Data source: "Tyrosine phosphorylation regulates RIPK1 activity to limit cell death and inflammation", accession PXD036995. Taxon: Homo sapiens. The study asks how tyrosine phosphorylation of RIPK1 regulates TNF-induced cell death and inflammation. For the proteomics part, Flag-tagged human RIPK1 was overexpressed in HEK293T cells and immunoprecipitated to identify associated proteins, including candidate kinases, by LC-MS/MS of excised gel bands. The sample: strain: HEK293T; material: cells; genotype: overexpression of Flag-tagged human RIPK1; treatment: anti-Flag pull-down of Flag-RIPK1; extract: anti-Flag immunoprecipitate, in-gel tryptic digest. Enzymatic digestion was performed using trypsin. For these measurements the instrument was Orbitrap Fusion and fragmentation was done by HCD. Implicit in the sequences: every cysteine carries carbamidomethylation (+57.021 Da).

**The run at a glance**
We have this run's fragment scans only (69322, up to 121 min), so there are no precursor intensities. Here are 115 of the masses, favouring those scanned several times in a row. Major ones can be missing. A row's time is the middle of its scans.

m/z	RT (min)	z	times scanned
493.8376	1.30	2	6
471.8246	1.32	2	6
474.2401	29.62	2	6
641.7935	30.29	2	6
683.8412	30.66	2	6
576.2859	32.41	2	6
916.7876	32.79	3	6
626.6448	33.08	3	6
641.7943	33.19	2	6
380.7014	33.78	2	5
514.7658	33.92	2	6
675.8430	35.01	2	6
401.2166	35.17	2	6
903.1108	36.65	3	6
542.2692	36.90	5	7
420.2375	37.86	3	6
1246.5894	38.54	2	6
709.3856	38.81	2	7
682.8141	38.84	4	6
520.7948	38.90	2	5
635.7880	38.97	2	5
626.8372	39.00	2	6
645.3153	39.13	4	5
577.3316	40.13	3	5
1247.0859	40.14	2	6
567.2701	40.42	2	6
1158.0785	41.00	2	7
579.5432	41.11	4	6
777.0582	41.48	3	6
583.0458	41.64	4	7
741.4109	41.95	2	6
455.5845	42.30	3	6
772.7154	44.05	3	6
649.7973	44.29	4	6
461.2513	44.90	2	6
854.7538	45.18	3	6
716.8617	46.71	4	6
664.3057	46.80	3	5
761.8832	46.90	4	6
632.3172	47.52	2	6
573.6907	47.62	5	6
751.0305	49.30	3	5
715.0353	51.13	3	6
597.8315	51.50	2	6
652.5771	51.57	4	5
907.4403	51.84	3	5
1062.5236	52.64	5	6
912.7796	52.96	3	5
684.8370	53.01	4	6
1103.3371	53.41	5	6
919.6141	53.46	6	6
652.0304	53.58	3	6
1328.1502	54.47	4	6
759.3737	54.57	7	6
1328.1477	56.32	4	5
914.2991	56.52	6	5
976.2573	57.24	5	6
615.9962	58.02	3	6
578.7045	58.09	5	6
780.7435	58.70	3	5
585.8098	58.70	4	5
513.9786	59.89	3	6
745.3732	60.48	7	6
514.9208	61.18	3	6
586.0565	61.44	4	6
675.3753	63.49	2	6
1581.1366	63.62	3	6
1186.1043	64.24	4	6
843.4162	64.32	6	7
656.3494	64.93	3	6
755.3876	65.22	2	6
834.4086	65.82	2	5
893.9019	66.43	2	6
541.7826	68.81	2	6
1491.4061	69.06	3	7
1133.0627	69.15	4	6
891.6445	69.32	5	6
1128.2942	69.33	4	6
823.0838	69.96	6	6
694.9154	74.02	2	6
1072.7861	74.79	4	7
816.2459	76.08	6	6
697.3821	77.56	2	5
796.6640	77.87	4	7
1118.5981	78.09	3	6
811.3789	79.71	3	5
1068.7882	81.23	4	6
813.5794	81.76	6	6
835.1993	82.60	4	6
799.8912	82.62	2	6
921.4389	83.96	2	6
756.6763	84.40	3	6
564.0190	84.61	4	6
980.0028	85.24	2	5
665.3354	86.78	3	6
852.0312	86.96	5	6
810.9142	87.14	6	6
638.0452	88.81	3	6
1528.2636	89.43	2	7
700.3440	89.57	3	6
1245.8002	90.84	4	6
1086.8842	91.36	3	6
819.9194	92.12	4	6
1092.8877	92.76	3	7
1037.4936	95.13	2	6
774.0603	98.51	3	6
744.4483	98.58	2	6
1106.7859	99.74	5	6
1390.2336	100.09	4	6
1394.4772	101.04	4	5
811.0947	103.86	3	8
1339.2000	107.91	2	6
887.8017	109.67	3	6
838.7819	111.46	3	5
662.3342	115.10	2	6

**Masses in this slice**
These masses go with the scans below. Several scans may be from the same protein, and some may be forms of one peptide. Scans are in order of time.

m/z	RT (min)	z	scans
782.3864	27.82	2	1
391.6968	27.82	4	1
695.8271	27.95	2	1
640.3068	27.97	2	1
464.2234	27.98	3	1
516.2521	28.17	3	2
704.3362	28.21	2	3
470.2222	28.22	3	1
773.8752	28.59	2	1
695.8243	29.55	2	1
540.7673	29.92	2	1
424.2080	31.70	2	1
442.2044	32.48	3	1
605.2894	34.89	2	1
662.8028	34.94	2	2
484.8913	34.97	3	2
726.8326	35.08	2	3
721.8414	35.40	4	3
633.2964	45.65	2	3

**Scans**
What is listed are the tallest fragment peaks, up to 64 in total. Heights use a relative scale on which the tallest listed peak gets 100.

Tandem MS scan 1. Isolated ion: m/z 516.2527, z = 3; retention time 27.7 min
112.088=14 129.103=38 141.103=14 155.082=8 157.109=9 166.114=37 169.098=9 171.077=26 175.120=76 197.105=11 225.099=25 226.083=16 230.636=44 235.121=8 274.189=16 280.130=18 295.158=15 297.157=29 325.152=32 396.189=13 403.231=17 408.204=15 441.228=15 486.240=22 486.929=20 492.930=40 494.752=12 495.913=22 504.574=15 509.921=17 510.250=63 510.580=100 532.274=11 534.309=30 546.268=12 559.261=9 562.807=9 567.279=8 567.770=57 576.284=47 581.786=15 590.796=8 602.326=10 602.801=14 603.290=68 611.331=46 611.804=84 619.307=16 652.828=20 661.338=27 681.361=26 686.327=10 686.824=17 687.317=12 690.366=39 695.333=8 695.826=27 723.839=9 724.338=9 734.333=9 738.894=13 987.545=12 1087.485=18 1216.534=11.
Sequence: [-17.0265]-QNVAYNREEERR
Confidence: 0.99
Source protein: Receptor-interacting serine/threonine-protein kinase 1 (RIPK1, Q13546)
Ion assignments: imm R-NH3 (112.088), y1-H2O (157.109), y2^2 (166.114), y1 (175.120), b2 (226.083), y3^2 (230.636), y4^2 (295.158), a3 (297.157), b3 (325.152), b4 (396.189), y9^3 (408.204), y10^3 (441.228), y7-NH3^2 (486.240), y7^2 (494.752), p-H2O^3 (510.250), p-NH3^3 (510.580), y8-H2O^2 (567.279), y8-NH3^2 (567.770), y8^2 (576.284), y9-H2O^2 (602.801), y9-NH3^2 (603.290), y9^2 (611.804), y10-NH3^2 (652.828), y10^2 (661.338), b11^2 (686.824), b9 (1087.485), b10 (1216.534)

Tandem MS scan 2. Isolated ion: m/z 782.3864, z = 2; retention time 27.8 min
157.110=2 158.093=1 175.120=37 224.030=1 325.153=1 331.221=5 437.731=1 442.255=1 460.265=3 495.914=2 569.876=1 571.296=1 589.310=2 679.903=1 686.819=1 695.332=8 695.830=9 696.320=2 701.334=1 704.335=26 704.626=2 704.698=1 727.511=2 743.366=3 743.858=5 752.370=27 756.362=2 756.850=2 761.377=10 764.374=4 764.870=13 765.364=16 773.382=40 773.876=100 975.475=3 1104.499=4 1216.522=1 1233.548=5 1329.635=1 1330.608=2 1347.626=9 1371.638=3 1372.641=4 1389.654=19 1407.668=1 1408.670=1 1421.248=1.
Compared with scan 1, this peptide measures about 17.02 Da heavier. The peaks in common include that scan's y1. Shifted by that mass, divided by the ion's charge: that scan's b9 to 1104.499, b10 to 1233.548, b11^2 to 695.332.
Sequence: QNVAYNREEERR
Confidence: 0.90
Source protein: Receptor-interacting serine/threonine-protein kinase 1 (RIPK1, Q13546)
Ion assignments: y1-H2O (157.110), y1-NH3 (158.093), y1 (175.120), b3-NH3 (325.153), y2 (331.221), y6^2 (437.731), y3-H2O (442.255), y3 (460.265), y4-H2O (571.296), y4 (589.310), b11-NH3^2 (686.819), b11^2 (695.332), b11^2 13C (695.830), y5-NH3 (701.334), p-H2O^2 (773.382), p-NH3^2 (773.876), b8 (975.475), b9 (1104.499), b10-NH3 (1216.522), b10 (1233.548), b11-H2O (1371.638), b11-NH3 (1372.641), b11 (1389.654)

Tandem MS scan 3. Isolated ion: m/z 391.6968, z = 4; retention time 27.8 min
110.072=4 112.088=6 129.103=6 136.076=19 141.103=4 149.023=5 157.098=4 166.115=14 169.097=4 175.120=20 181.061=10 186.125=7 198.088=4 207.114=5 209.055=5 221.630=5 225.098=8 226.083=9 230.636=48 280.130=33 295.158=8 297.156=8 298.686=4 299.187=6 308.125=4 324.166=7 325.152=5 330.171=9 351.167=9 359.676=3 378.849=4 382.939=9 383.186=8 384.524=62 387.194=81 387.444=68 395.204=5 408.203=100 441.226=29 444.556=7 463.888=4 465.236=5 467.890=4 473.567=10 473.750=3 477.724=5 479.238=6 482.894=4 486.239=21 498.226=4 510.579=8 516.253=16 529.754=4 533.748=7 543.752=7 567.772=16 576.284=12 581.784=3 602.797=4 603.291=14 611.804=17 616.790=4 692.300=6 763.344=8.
Relative to scan 1, this peptide measures about 17.02 Da heavier. Recurring here: that scan's y1, y2^2, y3^2, y4^2, y9^2, y9^3 and y10^3.
Sequence: QNVAYNREEERR
Confidence: 0.99
Source protein: Receptor-interacting serine/threonine-protein kinase 1 (RIPK1, Q13546)
Ion assignments: imm R-NH3 (112.088), imm Y (136.076), y2^2 (166.115), y1 (175.120), y3-H2O^2 (221.630), b2-H2O (225.098), b2-NH3 (226.083), y3^2 (230.636), y4^2 (295.158), b3-H2O (324.166), b3-NH3 (325.152), y7^3 (330.171), y5-NH3^2 (351.167), y5^2 (359.676), y8^3 (384.524), p-H2O^4 (387.194), p-NH3^4 (387.444), b4-H2O (395.204), y9^3 (408.203), y10^3 (441.226), b11^3 (463.888), y11^3 (479.238), y7-NH3^2 (486.239), b9-H2O^2 (543.752), y8-NH3^2 (567.772), b5 (576.284), y9-H2O^2 (602.797), y9-NH3^2 (603.291), y9^2 (611.804)

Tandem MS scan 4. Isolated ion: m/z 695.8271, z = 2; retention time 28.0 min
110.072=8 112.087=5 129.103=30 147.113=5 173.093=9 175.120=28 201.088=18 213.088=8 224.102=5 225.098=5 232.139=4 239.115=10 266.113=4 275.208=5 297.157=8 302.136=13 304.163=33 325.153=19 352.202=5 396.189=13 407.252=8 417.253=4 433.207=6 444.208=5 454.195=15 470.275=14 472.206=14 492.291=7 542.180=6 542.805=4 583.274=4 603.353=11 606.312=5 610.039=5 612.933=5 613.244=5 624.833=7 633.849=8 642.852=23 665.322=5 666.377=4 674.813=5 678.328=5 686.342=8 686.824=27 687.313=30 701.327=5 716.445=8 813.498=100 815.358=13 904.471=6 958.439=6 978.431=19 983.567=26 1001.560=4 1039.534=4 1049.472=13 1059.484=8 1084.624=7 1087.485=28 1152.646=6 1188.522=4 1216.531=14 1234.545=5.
Compared with scan 1, this peptide measures about 156.10 Da lighter. Recurring here: scan 1's b3, b4, b9, b10 and y1.
Sequence: [-17.0265]-QNVAYNREEER
Confidence: 0.99
Source protein: Receptor-interacting serine/threonine-protein kinase 1 (RIPK1, Q13546)
Ion assignments: imm R-NH3 (112.087), y1 (175.120), a3 (297.157), y2 (304.163), b3 (325.153), b4 (396.189), y3 (433.207), p-H2O^2 (686.824), p-NH3^2 (687.313), y5-NH3 (701.327), b8 (958.439), y7-NH3 (978.431), y8-NH3 (1049.472), a9 (1059.484), b9 (1087.485), b10 (1216.531)

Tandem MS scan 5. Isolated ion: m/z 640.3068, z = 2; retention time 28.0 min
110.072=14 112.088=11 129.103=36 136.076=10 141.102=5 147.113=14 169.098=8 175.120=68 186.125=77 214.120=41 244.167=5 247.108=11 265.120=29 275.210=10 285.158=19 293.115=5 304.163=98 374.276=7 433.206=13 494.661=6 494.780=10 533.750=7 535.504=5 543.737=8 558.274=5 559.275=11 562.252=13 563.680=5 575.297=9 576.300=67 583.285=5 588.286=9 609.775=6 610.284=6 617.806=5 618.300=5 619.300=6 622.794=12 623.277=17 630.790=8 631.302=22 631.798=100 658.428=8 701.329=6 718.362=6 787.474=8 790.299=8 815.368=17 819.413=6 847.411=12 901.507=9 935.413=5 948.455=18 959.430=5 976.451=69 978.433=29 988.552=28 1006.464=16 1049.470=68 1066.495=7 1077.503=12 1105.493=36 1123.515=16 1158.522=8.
Compared with scan 4, the neutral mass is about 111.04 Da lighter. The peaks in common include scan 4's y1, y2 and y3. Shifted by that mass: that scan's b8 to 847.411 (b7 here), b9 to 976.451 (b8 here), b10 to 1105.493 (b9 here).
Sequence: NVAYNREEER
Confidence: 0.99
Source protein: Receptor-interacting serine/threonine-protein kinase 1 (RIPK1, Q13546)
Ion assignments: imm R-NH3 (112.088), imm Y (136.076), y1 (175.120), a2 (186.125), b2 (214.120), b3 (285.158), y2 (304.163), y3 (433.206), y8^2 (533.750), y9^2 (583.285), p-H2O^2 (631.302), p-NH3^2 (631.798), b6 (718.362), y6-NH3 (815.368), a7 (819.413), b7 (847.411), a8 (948.455), b8-NH3 (959.430), b8 (976.451), y7-NH3 (978.433), y8-NH3 (1049.470), y8 (1066.495), a9 (1077.503), b9 (1105.493)

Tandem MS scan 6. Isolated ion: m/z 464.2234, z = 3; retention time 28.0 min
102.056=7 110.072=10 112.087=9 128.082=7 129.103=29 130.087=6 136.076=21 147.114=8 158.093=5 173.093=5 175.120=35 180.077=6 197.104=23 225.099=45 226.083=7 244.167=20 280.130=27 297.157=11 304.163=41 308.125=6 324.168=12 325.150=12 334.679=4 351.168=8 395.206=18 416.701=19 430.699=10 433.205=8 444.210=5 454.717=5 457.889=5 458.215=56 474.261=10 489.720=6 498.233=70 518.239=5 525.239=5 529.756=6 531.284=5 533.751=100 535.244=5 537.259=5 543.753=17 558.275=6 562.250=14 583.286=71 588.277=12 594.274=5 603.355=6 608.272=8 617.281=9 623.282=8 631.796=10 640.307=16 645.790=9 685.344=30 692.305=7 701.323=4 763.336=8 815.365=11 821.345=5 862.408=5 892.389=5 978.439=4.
The same neutral mass as scan 4, at another charge and at about the same time. The peaks in common include that scan's b3, y1, y2 and y3.
Sequence: [-17.0265]-QNVAYNREEER
Confidence: 0.90
Source protein: Receptor-interacting serine/threonine-protein kinase 1 (RIPK1, Q13546)
Ion assignments: imm E (102.056), imm R-NH3 (112.087), imm Y (136.076), y1-NH3 (158.093), y1 (175.120), b2 (226.083), a3 (297.157), y2 (304.163), b3-NH3 (308.125), b3 (325.150), y5-NH3^2 (351.168), y6^2 (416.701), y3 (433.205), p-H2O^3 (458.215), y7-NH3^2 (489.720), y7^2 (498.233), y8-NH3^2 (525.239), y8^2 (533.751), b9-H2O^2 (535.244), y4 (562.250), y9^2 (583.286), y10-NH3^2 (631.796), y10^2 (640.307), y5-NH3 (701.323), y6-NH3 (815.365), y7-NH3 (978.439)

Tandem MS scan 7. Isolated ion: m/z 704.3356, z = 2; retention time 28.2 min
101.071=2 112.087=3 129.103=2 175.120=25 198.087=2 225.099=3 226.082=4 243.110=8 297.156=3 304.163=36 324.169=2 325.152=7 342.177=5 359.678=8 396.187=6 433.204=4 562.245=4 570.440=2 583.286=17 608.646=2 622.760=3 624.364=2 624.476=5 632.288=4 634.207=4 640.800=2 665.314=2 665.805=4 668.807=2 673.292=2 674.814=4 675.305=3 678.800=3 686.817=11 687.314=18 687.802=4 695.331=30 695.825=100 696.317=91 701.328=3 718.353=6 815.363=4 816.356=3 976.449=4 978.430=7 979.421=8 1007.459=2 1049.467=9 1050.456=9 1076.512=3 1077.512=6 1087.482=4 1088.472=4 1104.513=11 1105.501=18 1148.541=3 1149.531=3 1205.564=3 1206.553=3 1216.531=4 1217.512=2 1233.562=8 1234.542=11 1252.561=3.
Relative to scan 6, the neutral mass is about 17.01 Da heavier. Shared peaks include that scan's y1, y2, y3, y4 and y9^2.
Sequence: QNVAYNREEER
Confidence: 0.99
Source protein: Receptor-interacting serine/threonine-protein kinase 1 (RIPK1, Q13546)
Ion assignments: a1 (101.071), imm R-NH3 (112.087), y1 (175.120), b2-H2O (225.099), b2-NH3 (226.082), b2 (243.110), y2 (304.163), b3-H2O (324.169), b3-NH3 (325.152), b3 (342.177), y5^2 (359.678), b4-NH3 (396.187), y3 (433.204), y4 (562.245), y9^2 (583.286), b6-NH3 (673.292), p-H2O^2 (695.331), p-NH3^2 (695.825), y5-NH3 (701.328), y5 (718.353), y6-NH3 (815.363), y7-NH3 (978.430), y8-NH3 (1049.467), a9 (1076.512), b9-NH3 (1087.482), b9 (1104.513), y9-NH3 (1148.541), a10 (1205.564), b10-NH3 (1216.531), b10 (1233.562)

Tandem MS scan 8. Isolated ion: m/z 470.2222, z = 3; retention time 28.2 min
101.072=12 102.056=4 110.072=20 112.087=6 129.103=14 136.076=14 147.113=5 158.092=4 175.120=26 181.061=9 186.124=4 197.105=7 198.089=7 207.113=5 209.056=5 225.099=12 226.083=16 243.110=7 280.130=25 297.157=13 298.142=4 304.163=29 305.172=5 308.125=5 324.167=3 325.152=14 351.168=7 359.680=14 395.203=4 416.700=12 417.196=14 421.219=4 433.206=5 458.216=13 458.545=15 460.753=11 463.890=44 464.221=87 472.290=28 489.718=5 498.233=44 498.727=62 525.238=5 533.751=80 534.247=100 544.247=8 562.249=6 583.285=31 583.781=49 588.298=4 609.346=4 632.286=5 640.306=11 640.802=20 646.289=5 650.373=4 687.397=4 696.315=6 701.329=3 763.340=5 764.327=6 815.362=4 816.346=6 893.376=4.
Relative to scan 7, the neutral mass is about 0.99 Da heavier. The peaks in common include that scan's b2, y1, y2, y3, y4 and y5^2. Shifted by that mass, divided by the ion's charge: scan 7's y9^2 to 583.781.
Sequence: QNVAYN[+0.9840]REEER
Confidence: 0.95
Source protein: Receptor-interacting serine/threonine-protein kinase 1 (RIPK1, Q13546)
Ion assignments: a1 (101.072), imm E (102.056), imm R-NH3 (112.087), imm Y (136.076), y1-NH3 (158.092), y1 (175.120), b2-H2O (225.099), b2-NH3 (226.083), b2 (243.110), y2 (304.163), b3-H2O (324.167), b3-NH3 (325.152), y5-NH3^2 (351.168), y5^2 (359.680), b4-H2O (395.203), y6^2 (417.196), y3 (433.206), p-H2O^3 (464.221), y7-H2O^2 (489.718), y7^2 (498.727), y8-H2O^2 (525.238), y8^2 (534.247), b9-H2O^2 (544.247), y4 (562.249), y9^2 (583.781), y10-NH3^2 (632.286), y10^2 (640.802), y5-NH3 (701.329), y6-H2O (815.362), y6-NH3 (816.346)

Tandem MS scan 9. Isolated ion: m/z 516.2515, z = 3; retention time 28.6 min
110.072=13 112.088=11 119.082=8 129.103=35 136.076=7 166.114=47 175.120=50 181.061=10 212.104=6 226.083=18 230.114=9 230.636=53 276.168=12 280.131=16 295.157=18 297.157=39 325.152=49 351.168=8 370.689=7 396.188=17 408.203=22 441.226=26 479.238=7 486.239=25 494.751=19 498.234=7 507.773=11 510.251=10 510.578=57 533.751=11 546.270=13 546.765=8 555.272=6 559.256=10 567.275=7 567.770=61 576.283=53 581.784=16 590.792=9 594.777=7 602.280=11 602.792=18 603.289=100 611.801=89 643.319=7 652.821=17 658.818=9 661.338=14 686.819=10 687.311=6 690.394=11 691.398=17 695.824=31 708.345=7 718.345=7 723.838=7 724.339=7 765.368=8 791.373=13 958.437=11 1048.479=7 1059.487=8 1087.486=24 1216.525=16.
The same precursor as scan 1. Recurring here: scan 1's y3^2, y4^2, y7^2, y8^2, y9^2, y9^3, y10^2 and y10^3.
Sequence: [-17.0265]-QNVAYNREEERR
Confidence: 0.99
Source protein: Receptor-interacting serine/threonine-protein kinase 1 (RIPK1, Q13546)
Ion assignments: imm R-NH3 (112.088), imm Y (136.076), y2^2 (166.114), y1 (175.120), b2 (226.083), y3^2 (230.636), y4^2 (295.157), a3 (297.157), b3 (325.152), y5-NH3^2 (351.168), b4 (396.188), y9^3 (408.203), y10^3 (441.226), y11^3 (479.238), y7-NH3^2 (486.239), y7^2 (494.751), p-H2O^3 (510.251), p-NH3^3 (510.578), b5 (559.256), y8-H2O^2 (567.275), y8-NH3^2 (567.770), y8^2 (576.283), y9-H2O^2 (602.792), y9-NH3^2 (603.289), y9^2 (611.801), y10-NH3^2 (652.821), y10^2 (661.338), b11^2 (686.819), y5 (718.345), b8 (958.437), a9 (1059.487), b9 (1087.486), b10 (1216.525)

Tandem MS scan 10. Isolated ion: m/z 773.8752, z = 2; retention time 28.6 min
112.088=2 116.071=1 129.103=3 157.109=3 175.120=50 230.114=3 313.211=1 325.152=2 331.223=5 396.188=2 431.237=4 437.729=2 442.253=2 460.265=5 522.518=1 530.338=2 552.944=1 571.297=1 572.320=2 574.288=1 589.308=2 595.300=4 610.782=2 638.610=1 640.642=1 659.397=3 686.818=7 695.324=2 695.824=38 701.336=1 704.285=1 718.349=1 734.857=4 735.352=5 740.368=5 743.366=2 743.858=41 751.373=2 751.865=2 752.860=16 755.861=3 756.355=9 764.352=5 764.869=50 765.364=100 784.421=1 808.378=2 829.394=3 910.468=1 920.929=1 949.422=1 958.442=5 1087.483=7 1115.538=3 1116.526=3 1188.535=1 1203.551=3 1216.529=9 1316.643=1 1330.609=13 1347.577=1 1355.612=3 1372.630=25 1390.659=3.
Same neutral mass as scan 1, in a different charge state. The peaks in common include scan 1's b3, b4, b9, b10, b11^2 and y1.
Sequence: [-17.0265]-QNVAYNREEERR
Confidence: 0.99
Source protein: Receptor-interacting serine/threonine-protein kinase 1 (RIPK1, Q13546)
Ion assignments: imm R-NH3 (112.088), y1-H2O (157.109), y1 (175.120), y2-H2O (313.211), b3 (325.152), y2 (331.223), b4 (396.188), y6^2 (437.729), y3-H2O (442.253), y3 (460.265), y4-H2O (571.297), y4 (589.308), b11^2 (686.818), y5 (718.349), p-H2O^2 (764.869), p-NH3^2 (765.364), b7 (829.394), b8 (958.442), b9 (1087.483), a10 (1188.535), b10 (1216.529), b11-NH3 (1355.612), b11 (1372.630)

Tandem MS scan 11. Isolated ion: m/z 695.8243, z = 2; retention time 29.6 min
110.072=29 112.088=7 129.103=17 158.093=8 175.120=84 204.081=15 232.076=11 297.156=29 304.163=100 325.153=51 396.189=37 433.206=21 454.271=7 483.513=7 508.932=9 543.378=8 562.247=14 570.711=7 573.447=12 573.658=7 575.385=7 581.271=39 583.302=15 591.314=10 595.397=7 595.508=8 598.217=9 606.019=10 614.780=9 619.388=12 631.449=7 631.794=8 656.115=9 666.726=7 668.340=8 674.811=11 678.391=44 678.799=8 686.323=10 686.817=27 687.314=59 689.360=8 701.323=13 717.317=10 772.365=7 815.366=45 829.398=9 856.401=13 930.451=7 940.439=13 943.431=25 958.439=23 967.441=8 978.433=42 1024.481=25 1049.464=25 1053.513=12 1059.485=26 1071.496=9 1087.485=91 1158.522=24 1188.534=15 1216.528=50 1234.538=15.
The same precursor as scan 4, but 2 min later. Shared peaks include scan 4's b3, b4, b8, b9, b10, y1, y2 and y3.
Sequence: [-17.0265]-QNVAYNREEER
Confidence: 0.99
Source protein: Receptor-interacting serine/threonine-protein kinase 1 (RIPK1, Q13546)
Ion assignments: imm R-NH3 (112.088), y1-NH3 (158.093), y1 (175.120), a3 (297.156), y2 (304.163), b3 (325.153), b4 (396.189), y3 (433.206), y4 (562.247), y10-NH3^2 (631.794), p-H2O^2 (686.817), p-NH3^2 (687.314), y5-NH3 (701.323), y6-NH3 (815.366), b7 (829.398), a8 (930.451), b8-H2O (940.439), b8 (958.439), y7-NH3 (978.433), y8-NH3 (1049.464), a9 (1059.485), b9 (1087.485), a10 (1188.534), b10 (1216.528)

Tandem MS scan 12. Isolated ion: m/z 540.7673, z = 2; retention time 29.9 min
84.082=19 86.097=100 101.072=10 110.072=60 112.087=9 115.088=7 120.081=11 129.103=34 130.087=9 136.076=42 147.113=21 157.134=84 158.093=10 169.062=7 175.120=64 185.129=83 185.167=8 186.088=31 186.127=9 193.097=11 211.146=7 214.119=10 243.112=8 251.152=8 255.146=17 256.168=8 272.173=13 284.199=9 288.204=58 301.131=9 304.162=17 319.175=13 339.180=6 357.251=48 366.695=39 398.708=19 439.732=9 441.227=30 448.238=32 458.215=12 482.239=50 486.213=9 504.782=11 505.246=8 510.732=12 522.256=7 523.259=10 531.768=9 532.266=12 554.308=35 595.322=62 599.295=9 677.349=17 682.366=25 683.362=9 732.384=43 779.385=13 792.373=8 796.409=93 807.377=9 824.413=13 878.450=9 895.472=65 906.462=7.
Sequence: ANYHLYGSR
Confidence: 0.99
Source protein: Receptor-interacting serine/threonine-protein kinase 1 (RIPK1, Q13546)
Ion assignments: imm L/I (86.097), imm H (110.072), imm R-NH3 (112.087), imm Y (136.076), a2 (158.093), b2-NH3 (169.062), y1 (175.120), b2 (186.088), y3 (319.175), y6^2 (366.695), a4 (458.215), y4 (482.239), b4 (486.213), y8^2 (505.246), p-H2O^2 (531.768), y5 (595.322), b5 (599.295), y6 (732.384)

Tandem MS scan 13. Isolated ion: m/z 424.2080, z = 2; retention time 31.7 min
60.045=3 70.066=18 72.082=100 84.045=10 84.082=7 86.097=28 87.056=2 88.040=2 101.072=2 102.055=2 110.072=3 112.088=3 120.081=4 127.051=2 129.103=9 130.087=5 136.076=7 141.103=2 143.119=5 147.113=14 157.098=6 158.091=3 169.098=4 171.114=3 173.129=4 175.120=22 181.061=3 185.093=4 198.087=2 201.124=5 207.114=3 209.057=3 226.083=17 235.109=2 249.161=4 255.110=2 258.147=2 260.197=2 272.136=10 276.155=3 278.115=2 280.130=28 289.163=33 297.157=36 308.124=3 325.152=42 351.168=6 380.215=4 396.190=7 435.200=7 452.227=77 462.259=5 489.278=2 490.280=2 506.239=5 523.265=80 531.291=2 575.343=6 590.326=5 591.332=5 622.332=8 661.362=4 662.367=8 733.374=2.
Relative to scan 11, the neutral mass is about 543.23 Da lighter. Shared peaks include scan 11's b3, b4 and y1.
Sequence: [-17.0265]-QNVAYNR
Confidence: 0.99
Source protein: Receptor-interacting serine/threonine-protein kinase 1 (RIPK1, Q13546)
Ion assignments: imm V (72.082), a1 (84.045), imm N (87.056), imm Q (101.072), imm R-NH3 (112.088), imm Y (136.076), int(VA-CO) (143.119), y1-NH3 (158.091), int(VA) (171.114), y1 (175.120), a2 (198.087), int(AY-CO) (207.114), b2-NH3 (209.057), b2 (226.083), int(AY) (235.109), y2-NH3 (272.136), int(YN) (278.115), y2 (289.163), a3 (297.157), b3-NH3 (308.124), b3 (325.152), b4 (396.190), y3-NH3 (435.200), y3 (452.227), y4-NH3 (506.239), y4 (523.265), y5 (622.332)

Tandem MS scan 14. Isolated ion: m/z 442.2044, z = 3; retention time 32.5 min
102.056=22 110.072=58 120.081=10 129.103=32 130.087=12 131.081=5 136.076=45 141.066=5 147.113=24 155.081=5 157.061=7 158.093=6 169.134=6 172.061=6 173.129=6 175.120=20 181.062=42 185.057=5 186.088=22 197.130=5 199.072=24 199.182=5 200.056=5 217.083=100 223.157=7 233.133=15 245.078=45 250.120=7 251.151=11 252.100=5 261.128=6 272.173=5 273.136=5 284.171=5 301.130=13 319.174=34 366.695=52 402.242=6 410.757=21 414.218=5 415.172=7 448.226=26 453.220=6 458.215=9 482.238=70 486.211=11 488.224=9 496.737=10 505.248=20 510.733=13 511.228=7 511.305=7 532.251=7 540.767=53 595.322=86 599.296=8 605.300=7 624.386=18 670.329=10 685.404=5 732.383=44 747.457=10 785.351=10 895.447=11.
Relative to scan 12, this peptide measures about 244.07 Da heavier. The peaks in common include scan 12's y1, y3, y4, y5, y6, y6^2 and y8^2.
Sequence: DEANYHLYGSR
Confidence: 0.99
Source protein: Receptor-interacting serine/threonine-protein kinase 1 (RIPK1, Q13546)
Ion assignments: imm E (102.056), imm H (110.072), imm Y (136.076), y1-NH3 (158.093), y1 (175.120), int(AN) (186.088), a2 (217.083), int(HL-CO) (223.157), b2 (245.078), int(HL) (251.151), int(YH-CO) (273.136), int(YH) (301.130), y3 (319.174), y6^2 (366.695), int(YHL) (414.218), int(NYH) (415.172), y7^2 (448.226), y4 (482.238), int(ANYH) (486.211), y8-NH3^2 (496.737), y8^2 (505.248), y9-NH3^2 (532.251), y9^2 (540.767), y5 (595.322), y6 (732.383), y7 (895.447)

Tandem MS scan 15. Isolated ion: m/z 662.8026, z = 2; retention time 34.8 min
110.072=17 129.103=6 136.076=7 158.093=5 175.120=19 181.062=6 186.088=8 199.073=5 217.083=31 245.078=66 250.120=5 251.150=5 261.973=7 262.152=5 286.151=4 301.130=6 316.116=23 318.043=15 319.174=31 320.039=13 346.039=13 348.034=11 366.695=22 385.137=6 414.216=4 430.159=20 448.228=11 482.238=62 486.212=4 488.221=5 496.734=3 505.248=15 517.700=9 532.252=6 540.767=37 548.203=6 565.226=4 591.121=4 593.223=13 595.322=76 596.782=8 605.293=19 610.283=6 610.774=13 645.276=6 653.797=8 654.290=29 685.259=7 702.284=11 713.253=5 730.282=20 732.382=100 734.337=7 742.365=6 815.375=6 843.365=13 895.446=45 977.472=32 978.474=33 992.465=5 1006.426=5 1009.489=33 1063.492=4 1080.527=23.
The same neutral mass as scan 14, in a different charge state, but 2 min later. Shared peaks include that scan's y4, y5, y6, y6^2, y7, y7^2, y8^2 and y9^2.
Sequence: DEANYHLYGSR
Confidence: 0.99
Source protein: Receptor-interacting serine/threonine-protein kinase 1 (RIPK1, Q13546)
Ion assignments: imm H (110.072), imm Y (136.076), y1-NH3 (158.093), y1 (175.120), int(AN) (186.088), a2 (217.083), b2 (245.078), int(HL) (251.150), y2 (262.152), int(YH) (301.130), b3 (316.116), y3 (319.174), y6^2 (366.695), int(YHL) (414.216), b4 (430.159), y7^2 (448.228), y4 (482.238), int(ANYH) (486.212), y8-NH3^2 (496.734), y8^2 (505.248), y9-NH3^2 (532.252), y9^2 (540.767), a5 (565.226), b5 (593.223), y5 (595.322), y10^2 (605.293), p-H2O^2 (653.797), p-NH3^2 (654.290), a6 (702.284), b6-NH3 (713.253), b6 (730.282), y6 (732.382), a7 (815.375), b7 (843.365), y7 (895.446), y8-NH3 (992.465), b8 (1006.426), y8 (1009.489), y9-NH3 (1063.492), y9 (1080.527)

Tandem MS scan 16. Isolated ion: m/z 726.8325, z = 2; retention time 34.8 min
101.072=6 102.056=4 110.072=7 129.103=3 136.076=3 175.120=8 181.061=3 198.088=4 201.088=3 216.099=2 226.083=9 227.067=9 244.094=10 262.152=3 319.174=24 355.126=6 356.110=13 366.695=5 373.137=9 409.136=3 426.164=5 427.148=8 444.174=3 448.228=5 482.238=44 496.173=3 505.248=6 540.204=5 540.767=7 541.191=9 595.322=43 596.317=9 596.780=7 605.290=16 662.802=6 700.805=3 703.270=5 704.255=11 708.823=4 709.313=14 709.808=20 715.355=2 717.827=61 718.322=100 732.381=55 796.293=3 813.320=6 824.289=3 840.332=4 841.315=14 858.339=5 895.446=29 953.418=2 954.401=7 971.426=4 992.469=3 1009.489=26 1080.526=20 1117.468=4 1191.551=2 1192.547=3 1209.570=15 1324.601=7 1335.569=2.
Against scan 14, this peptide measures about 128.06 Da heavier. Recurring here: that scan's y4, y5, y6, y6^2, y7, y7^2, y8^2 and y9^2. Moved by the same mass: scan 14's b2 to 373.137 (b3 here).
Sequence: QDEANYHLYGSR
Confidence: 0.99
Source protein: Receptor-interacting serine/threonine-protein kinase 1 (RIPK1, Q13546)
Ion assignments: a1 (101.072), imm E (102.056), imm H (110.072), imm Y (136.076), y1 (175.120), int(EA) (201.088), a2 (216.099), b2-H2O (226.083), b2-NH3 (227.067), b2 (244.094), y2 (262.152), y3 (319.174), b3-H2O (355.126), b3-NH3 (356.110), y6^2 (366.695), b3 (373.137), b4-H2O (426.164), b4-NH3 (427.148), b4 (444.174), y7^2 (448.228), y4 (482.238), y8^2 (505.248), b5-H2O (540.204), y9^2 (540.767), b5-NH3 (541.191), y5 (595.322), y10-NH3^2 (596.780), y10^2 (605.290), y11^2 (662.802), b6-H2O (703.270), b6-NH3 (704.255), y6-NH3 (715.355), p-H2O^2 (717.827), p-NH3^2 (718.322), y6 (732.381), b7-H2O (840.332), b7-NH3 (841.315), b7 (858.339), y7 (895.446), b8-H2O (953.418), b8-NH3 (954.401), b8 (971.426), y8-NH3 (992.469), y8 (1009.489), y9 (1080.526), b9-NH3 (1117.468), y10-H2O (1191.551), y10-NH3 (1192.547), y10 (1209.570), y11 (1324.601)

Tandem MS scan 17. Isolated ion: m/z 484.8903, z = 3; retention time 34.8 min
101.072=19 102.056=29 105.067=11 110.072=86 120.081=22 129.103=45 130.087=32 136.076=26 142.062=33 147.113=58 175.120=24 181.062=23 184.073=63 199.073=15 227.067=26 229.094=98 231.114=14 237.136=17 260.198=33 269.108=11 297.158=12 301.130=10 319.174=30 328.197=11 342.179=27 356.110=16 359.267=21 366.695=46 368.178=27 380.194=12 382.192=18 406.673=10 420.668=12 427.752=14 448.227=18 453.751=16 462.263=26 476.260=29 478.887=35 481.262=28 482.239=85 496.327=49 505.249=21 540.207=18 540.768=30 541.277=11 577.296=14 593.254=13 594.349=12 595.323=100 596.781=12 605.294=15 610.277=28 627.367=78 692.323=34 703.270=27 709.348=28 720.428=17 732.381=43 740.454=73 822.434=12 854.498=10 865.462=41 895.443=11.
Same neutral mass as scan 16, at another charge and at about the same time. The peaks in common include that scan's y5, y6, y6^2, y7, y7^2, y8^2, y9^2 and y10^2.
Sequence: QDEANYHLYGSR
Confidence: 0.99
Source protein: Receptor-interacting serine/threonine-protein kinase 1 (RIPK1, Q13546)
Ion assignments: a1 (101.072), imm E (102.056), imm H (110.072), imm Y (136.076), y1 (175.120), b2-NH3 (227.067), y3 (319.174), b3-NH3 (356.110), y6^2 (366.695), b7-H2O^2 (420.668), y7^2 (448.227), p-H2O^3 (478.887), y4 (482.239), y8^2 (505.249), b5-H2O (540.207), y9^2 (540.768), y5 (595.323), y10-NH3^2 (596.781), y10^2 (605.294), b6-H2O (703.270), y6 (732.381), y7 (895.443)

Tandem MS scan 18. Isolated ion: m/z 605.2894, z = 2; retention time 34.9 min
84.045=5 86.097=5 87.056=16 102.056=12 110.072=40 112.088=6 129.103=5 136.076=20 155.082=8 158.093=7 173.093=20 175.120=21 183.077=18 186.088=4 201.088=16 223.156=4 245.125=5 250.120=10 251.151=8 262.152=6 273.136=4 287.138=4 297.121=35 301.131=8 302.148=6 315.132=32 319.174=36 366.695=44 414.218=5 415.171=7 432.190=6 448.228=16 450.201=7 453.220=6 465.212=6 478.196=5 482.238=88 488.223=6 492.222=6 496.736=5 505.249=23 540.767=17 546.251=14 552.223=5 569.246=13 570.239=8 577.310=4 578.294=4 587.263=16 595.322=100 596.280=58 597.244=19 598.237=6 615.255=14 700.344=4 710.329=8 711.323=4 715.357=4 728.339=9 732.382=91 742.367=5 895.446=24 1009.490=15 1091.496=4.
Against scan 15, this peptide measures about 115.03 Da lighter. Recurring here: scan 15's y5, y6, y6^2, y7, y7^2, y8, y8^2 and y9^2. Moved by the same mass: scan 15's b3 to 201.088 (b2 here), b4 to 315.132 (b3 here), b5 to 478.196 (b4 here), b6 to 615.255 (b5 here), b7 to 728.339 (b6 here).
Sequence: EANYHLYGSR
Confidence: 0.99
Source protein: Receptor-interacting serine/threonine-protein kinase 1 (RIPK1, Q13546)
Ion assignments: imm E-H2O (84.045), imm L/I (86.097), imm N (87.056), a1 (102.056), imm H (110.072), imm R-NH3 (112.088), imm Y (136.076), y1-NH3 (158.093), a2 (173.093), y1 (175.120), b2-H2O (183.077), int(AN) (186.088), b2 (201.088), int(HL-CO) (223.156), y2-NH3 (245.125), int(HL) (251.151), y2 (262.152), int(YH-CO) (273.136), a3 (287.138), b3-H2O (297.121), int(YH) (301.131), y3-NH3 (302.148), b3 (315.132), y3 (319.174), y6^2 (366.695), int(YHL) (414.218), y7^2 (448.228), a4 (450.201), y4-NH3 (465.212), b4 (478.196), y4 (482.238), y8-NH3^2 (496.736), y8^2 (505.249), y9^2 (540.767), y5-H2O (577.310), y5-NH3 (578.294), a5 (587.263), y5 (595.322), p-H2O^2 (596.280), b5-H2O (597.244), b5 (615.255), a6 (700.344), b6-H2O (710.329), y6-NH3 (715.357), b6 (728.339), y6 (732.382), y7 (895.446), y8 (1009.490)

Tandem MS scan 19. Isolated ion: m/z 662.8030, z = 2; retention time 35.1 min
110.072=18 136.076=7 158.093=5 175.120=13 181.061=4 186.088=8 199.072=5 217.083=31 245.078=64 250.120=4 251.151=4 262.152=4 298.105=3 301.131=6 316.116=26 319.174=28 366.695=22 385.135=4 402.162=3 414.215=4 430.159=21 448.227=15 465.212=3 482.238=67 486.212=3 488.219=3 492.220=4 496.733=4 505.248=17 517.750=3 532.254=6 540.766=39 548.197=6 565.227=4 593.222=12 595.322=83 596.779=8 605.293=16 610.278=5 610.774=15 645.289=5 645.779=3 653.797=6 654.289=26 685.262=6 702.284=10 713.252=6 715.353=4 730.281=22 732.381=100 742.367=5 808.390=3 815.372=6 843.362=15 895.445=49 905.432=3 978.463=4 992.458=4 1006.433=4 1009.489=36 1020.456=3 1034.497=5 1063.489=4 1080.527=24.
Same neutral mass as scan 14, in a different charge state, but 3 min later. Recurring here: scan 14's y4, y5, y6, y6^2, y7, y7^2, y8^2 and y9^2.
Sequence: DEANYHLYGSR
Confidence: 0.99
Source protein: Receptor-interacting serine/threonine-protein kinase 1 (RIPK1, Q13546)
Ion assignments: imm H (110.072), imm Y (136.076), y1-NH3 (158.093), y1 (175.120), int(AN) (186.088), a2 (217.083), b2 (245.078), int(HL) (251.151), y2 (262.152), b3-H2O (298.105), int(YH) (301.131), b3 (316.116), y3 (319.174), y6^2 (366.695), a4 (402.162), int(YHL) (414.215), b4 (430.159), y7^2 (448.227), y4-NH3 (465.212), y4 (482.238), int(ANYH) (486.212), y8-NH3^2 (496.733), y8^2 (505.248), y9-NH3^2 (532.254), y9^2 (540.766), a5 (565.227), b5 (593.222), y5 (595.322), y10-NH3^2 (596.779), y10^2 (605.293), p-H2O^2 (653.797), p-NH3^2 (654.289), a6 (702.284), b6-NH3 (713.252), y6-NH3 (715.353), b6 (730.281), y6 (732.381), a7 (815.372), b7 (843.362), y7 (895.445), y8-NH3 (992.458), b8 (1006.433), y8 (1009.489), y9 (1080.527)

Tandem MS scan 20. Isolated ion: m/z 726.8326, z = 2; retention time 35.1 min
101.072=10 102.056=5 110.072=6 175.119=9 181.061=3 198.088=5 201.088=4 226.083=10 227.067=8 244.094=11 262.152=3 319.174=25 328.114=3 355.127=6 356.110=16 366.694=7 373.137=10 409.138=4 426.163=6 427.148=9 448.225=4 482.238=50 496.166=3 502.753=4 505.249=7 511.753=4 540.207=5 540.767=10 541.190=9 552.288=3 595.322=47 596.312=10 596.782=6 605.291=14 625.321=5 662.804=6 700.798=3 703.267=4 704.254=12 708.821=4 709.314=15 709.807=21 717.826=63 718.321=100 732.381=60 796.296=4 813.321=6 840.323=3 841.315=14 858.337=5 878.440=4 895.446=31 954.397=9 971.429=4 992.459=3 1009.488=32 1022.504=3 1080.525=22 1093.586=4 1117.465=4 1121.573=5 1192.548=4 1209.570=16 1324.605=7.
Same precursor as scan 16 and at about the same time. Recurring here: scan 16's y8, y8^2, y9, y9^2, y10, y10^2, y11 and y11^2.
Sequence: QDEANYHLYGSR
Confidence: 0.99
Source protein: Receptor-interacting serine/threonine-protein kinase 1 (RIPK1, Q13546)
Ion assignments: a1 (101.072), imm E (102.056), imm H (110.072), y1 (175.119), int(EA) (201.088), b2-H2O (226.083), b2-NH3 (227.067), b2 (244.094), y2 (262.152), y3 (319.174), b3-H2O (355.127), b3-NH3 (356.110), y6^2 (366.694), b3 (373.137), b4-H2O (426.163), b4-NH3 (427.148), y7^2 (448.225), y4 (482.238), y8^2 (505.249), b5-H2O (540.207), y9^2 (540.767), b5-NH3 (541.190), y5 (595.322), y10^2 (605.291), y11^2 (662.804), b6-H2O (703.267), b6-NH3 (704.254), p-H2O^2 (717.826), p-NH3^2 (718.321), y6 (732.381), b7-H2O (840.323), b7-NH3 (841.315), b7 (858.337), y7 (895.446), b8-NH3 (954.397), b8 (971.429), y8-NH3 (992.459), y8 (1009.488), y9 (1080.525), b9-NH3 (1117.465), y10-NH3 (1192.548), y10 (1209.570), y11 (1324.605)

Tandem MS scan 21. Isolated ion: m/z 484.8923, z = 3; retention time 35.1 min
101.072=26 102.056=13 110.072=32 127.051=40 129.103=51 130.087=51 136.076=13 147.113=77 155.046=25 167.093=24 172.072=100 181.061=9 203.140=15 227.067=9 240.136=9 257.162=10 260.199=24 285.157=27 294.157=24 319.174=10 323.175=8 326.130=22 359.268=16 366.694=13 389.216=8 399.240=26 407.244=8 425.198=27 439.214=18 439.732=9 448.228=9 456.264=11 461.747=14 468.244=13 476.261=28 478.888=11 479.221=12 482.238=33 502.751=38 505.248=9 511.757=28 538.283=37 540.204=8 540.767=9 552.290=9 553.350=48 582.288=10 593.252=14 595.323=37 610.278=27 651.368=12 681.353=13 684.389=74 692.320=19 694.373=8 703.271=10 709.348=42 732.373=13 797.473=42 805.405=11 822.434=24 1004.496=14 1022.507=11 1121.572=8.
The same neutral mass as scan 20, at another charge and at about the same time. The peaks in common include scan 20's y3, y4, y5, y6^2, y7^2, y8^2 and y9^2.
Sequence: QDEANYHLYGSR
Confidence: 0.99
Source protein: Receptor-interacting serine/threonine-protein kinase 1 (RIPK1, Q13546)
Ion assignments: a1 (101.072), imm E (102.056), imm H (110.072), imm Y (136.076), b2-NH3 (227.067), y3 (319.174), y6^2 (366.694), y7^2 (448.228), p-H2O^3 (478.888), p-H2O^3 13C (479.221), y4 (482.238), y8^2 (505.248), b5-H2O (540.204), y9^2 (540.767), y5 (595.323), b6-H2O (703.271)

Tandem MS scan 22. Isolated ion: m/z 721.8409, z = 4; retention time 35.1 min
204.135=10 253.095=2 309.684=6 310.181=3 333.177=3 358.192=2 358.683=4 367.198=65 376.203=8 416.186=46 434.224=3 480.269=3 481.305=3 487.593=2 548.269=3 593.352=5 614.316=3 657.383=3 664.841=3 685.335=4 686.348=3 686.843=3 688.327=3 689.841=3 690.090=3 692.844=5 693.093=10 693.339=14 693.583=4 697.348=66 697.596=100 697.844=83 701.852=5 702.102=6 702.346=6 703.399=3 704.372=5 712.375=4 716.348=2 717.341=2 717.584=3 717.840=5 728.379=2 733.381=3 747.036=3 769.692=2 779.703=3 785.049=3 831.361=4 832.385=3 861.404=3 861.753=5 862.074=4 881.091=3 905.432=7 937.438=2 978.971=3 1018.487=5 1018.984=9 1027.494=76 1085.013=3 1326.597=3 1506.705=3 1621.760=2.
Sequence: RRVS[+79.9663]HDPFAQQRPYENFQNTEGK
Confidence: 0.85
Competing matches: none of these (0.15)
Source protein: Receptor-interacting serine/threonine-protein kinase 1 (RIPK1, Q13546)
Ion assignments: y2 (204.135), int(HD) (253.095), b5-H3PO4^2 (309.684), y3 (333.177), b6-H3PO4^2 (367.198), b6^2 (416.186), y4 (434.224), b4-H3PO4 (481.305), y5 (548.269), y17^3 (685.335), p-H3PO4^4 (697.348), p-H3PO4^4 13C (697.596), p-H3PO4^4 13C2 (697.844), b5 (716.348), p-H2O^4 (717.341), p-NH3^4 (717.584), p-NH3^4 13C (717.840), b6-H3PO4 (733.381), b18^3 (779.703), b6 (831.361), y14-NH3^2 (861.404), y15^2 (905.432), y8 (937.438), y16^2 (978.971), y17-H2O^2 (1018.487), y17-NH3^2 (1018.984), y17^2 (1027.494), y18^2 (1085.013), y11 (1326.597)

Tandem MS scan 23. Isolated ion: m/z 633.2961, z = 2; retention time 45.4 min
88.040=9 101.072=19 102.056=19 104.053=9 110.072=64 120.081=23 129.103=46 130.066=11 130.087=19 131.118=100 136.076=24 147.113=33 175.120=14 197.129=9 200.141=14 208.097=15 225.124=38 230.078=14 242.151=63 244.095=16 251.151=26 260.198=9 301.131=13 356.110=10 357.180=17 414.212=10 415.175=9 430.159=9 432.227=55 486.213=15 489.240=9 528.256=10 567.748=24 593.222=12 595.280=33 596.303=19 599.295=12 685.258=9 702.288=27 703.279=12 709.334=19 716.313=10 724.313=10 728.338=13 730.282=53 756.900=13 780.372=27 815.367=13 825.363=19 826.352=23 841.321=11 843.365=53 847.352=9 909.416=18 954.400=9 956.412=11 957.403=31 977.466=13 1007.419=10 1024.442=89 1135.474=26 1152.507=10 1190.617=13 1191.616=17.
Sequence: LQDEANYHLY
Confidence: 0.99
Source protein: Receptor-interacting serine/threonine-protein kinase 1 (RIPK1, Q13546)
Ion assignments: imm D (88.040), imm Q (101.072), imm E (102.056), imm H (110.072), imm Y (136.076), b2-NH3 (225.124), b2 (242.151), b3 (357.180), int(NYH) (415.175), int(DEAN) (430.159), y3 (432.227), int(ANYH) (486.213), int(NYHL) (528.256), y9-H2O^2 (567.748), y5 (709.334), y6 (780.372), y7 (909.416), b8-NH3 (954.400), y8-NH3 (1007.419), y8 (1024.442), y9-NH3 (1135.474), y9 (1152.507)

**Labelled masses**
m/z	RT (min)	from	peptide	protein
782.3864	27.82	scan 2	QNVAYNREEERR	RIPK1
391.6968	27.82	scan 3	QNVAYNREEERR	RIPK1
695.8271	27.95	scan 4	[-17.0265]-QNVAYNREEER	RIPK1
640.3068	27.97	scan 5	NVAYNREEER	RIPK1
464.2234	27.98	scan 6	[-17.0265]-QNVAYNREEER	RIPK1
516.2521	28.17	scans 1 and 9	[-17.0265]-QNVAYNREEERR	RIPK1
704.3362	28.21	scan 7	QNVAYNREEER	RIPK1
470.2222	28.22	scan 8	QNVAYN[+0.9840]REEER	RIPK1
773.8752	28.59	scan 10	[-17.0265]-QNVAYNREEERR	RIPK1
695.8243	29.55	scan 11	[-17.0265]-QNVAYNREEER	RIPK1
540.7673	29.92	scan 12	ANYHLYGSR	RIPK1
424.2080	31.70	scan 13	[-17.0265]-QNVAYNR	RIPK1
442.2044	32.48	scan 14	DEANYHLYGSR	RIPK1
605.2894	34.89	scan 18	EANYHLYGSR	RIPK1
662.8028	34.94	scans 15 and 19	DEANYHLYGSR	RIPK1
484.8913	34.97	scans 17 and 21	QDEANYHLYGSR	RIPK1
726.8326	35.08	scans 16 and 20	QDEANYHLYGSR	RIPK1
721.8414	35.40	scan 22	RRVS[+79.9663]HDPFAQQRPYENFQNTEGK	RIPK1
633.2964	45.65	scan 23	LQDEANYHLY	RIPK1

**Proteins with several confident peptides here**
- Scans 1, 2, 3, 4, 5, 6, 7, 8, 9, 10, 11, 12, 13, 14, 15, 16, 17, 18, 19, 20, 21, 22 and 23: 10 peptides of Receptor-interacting serine/threonine-protein kinase 1 (RIPK1, Q13546). These scans cover residues 378-390 and 401-435 of its 671 residues.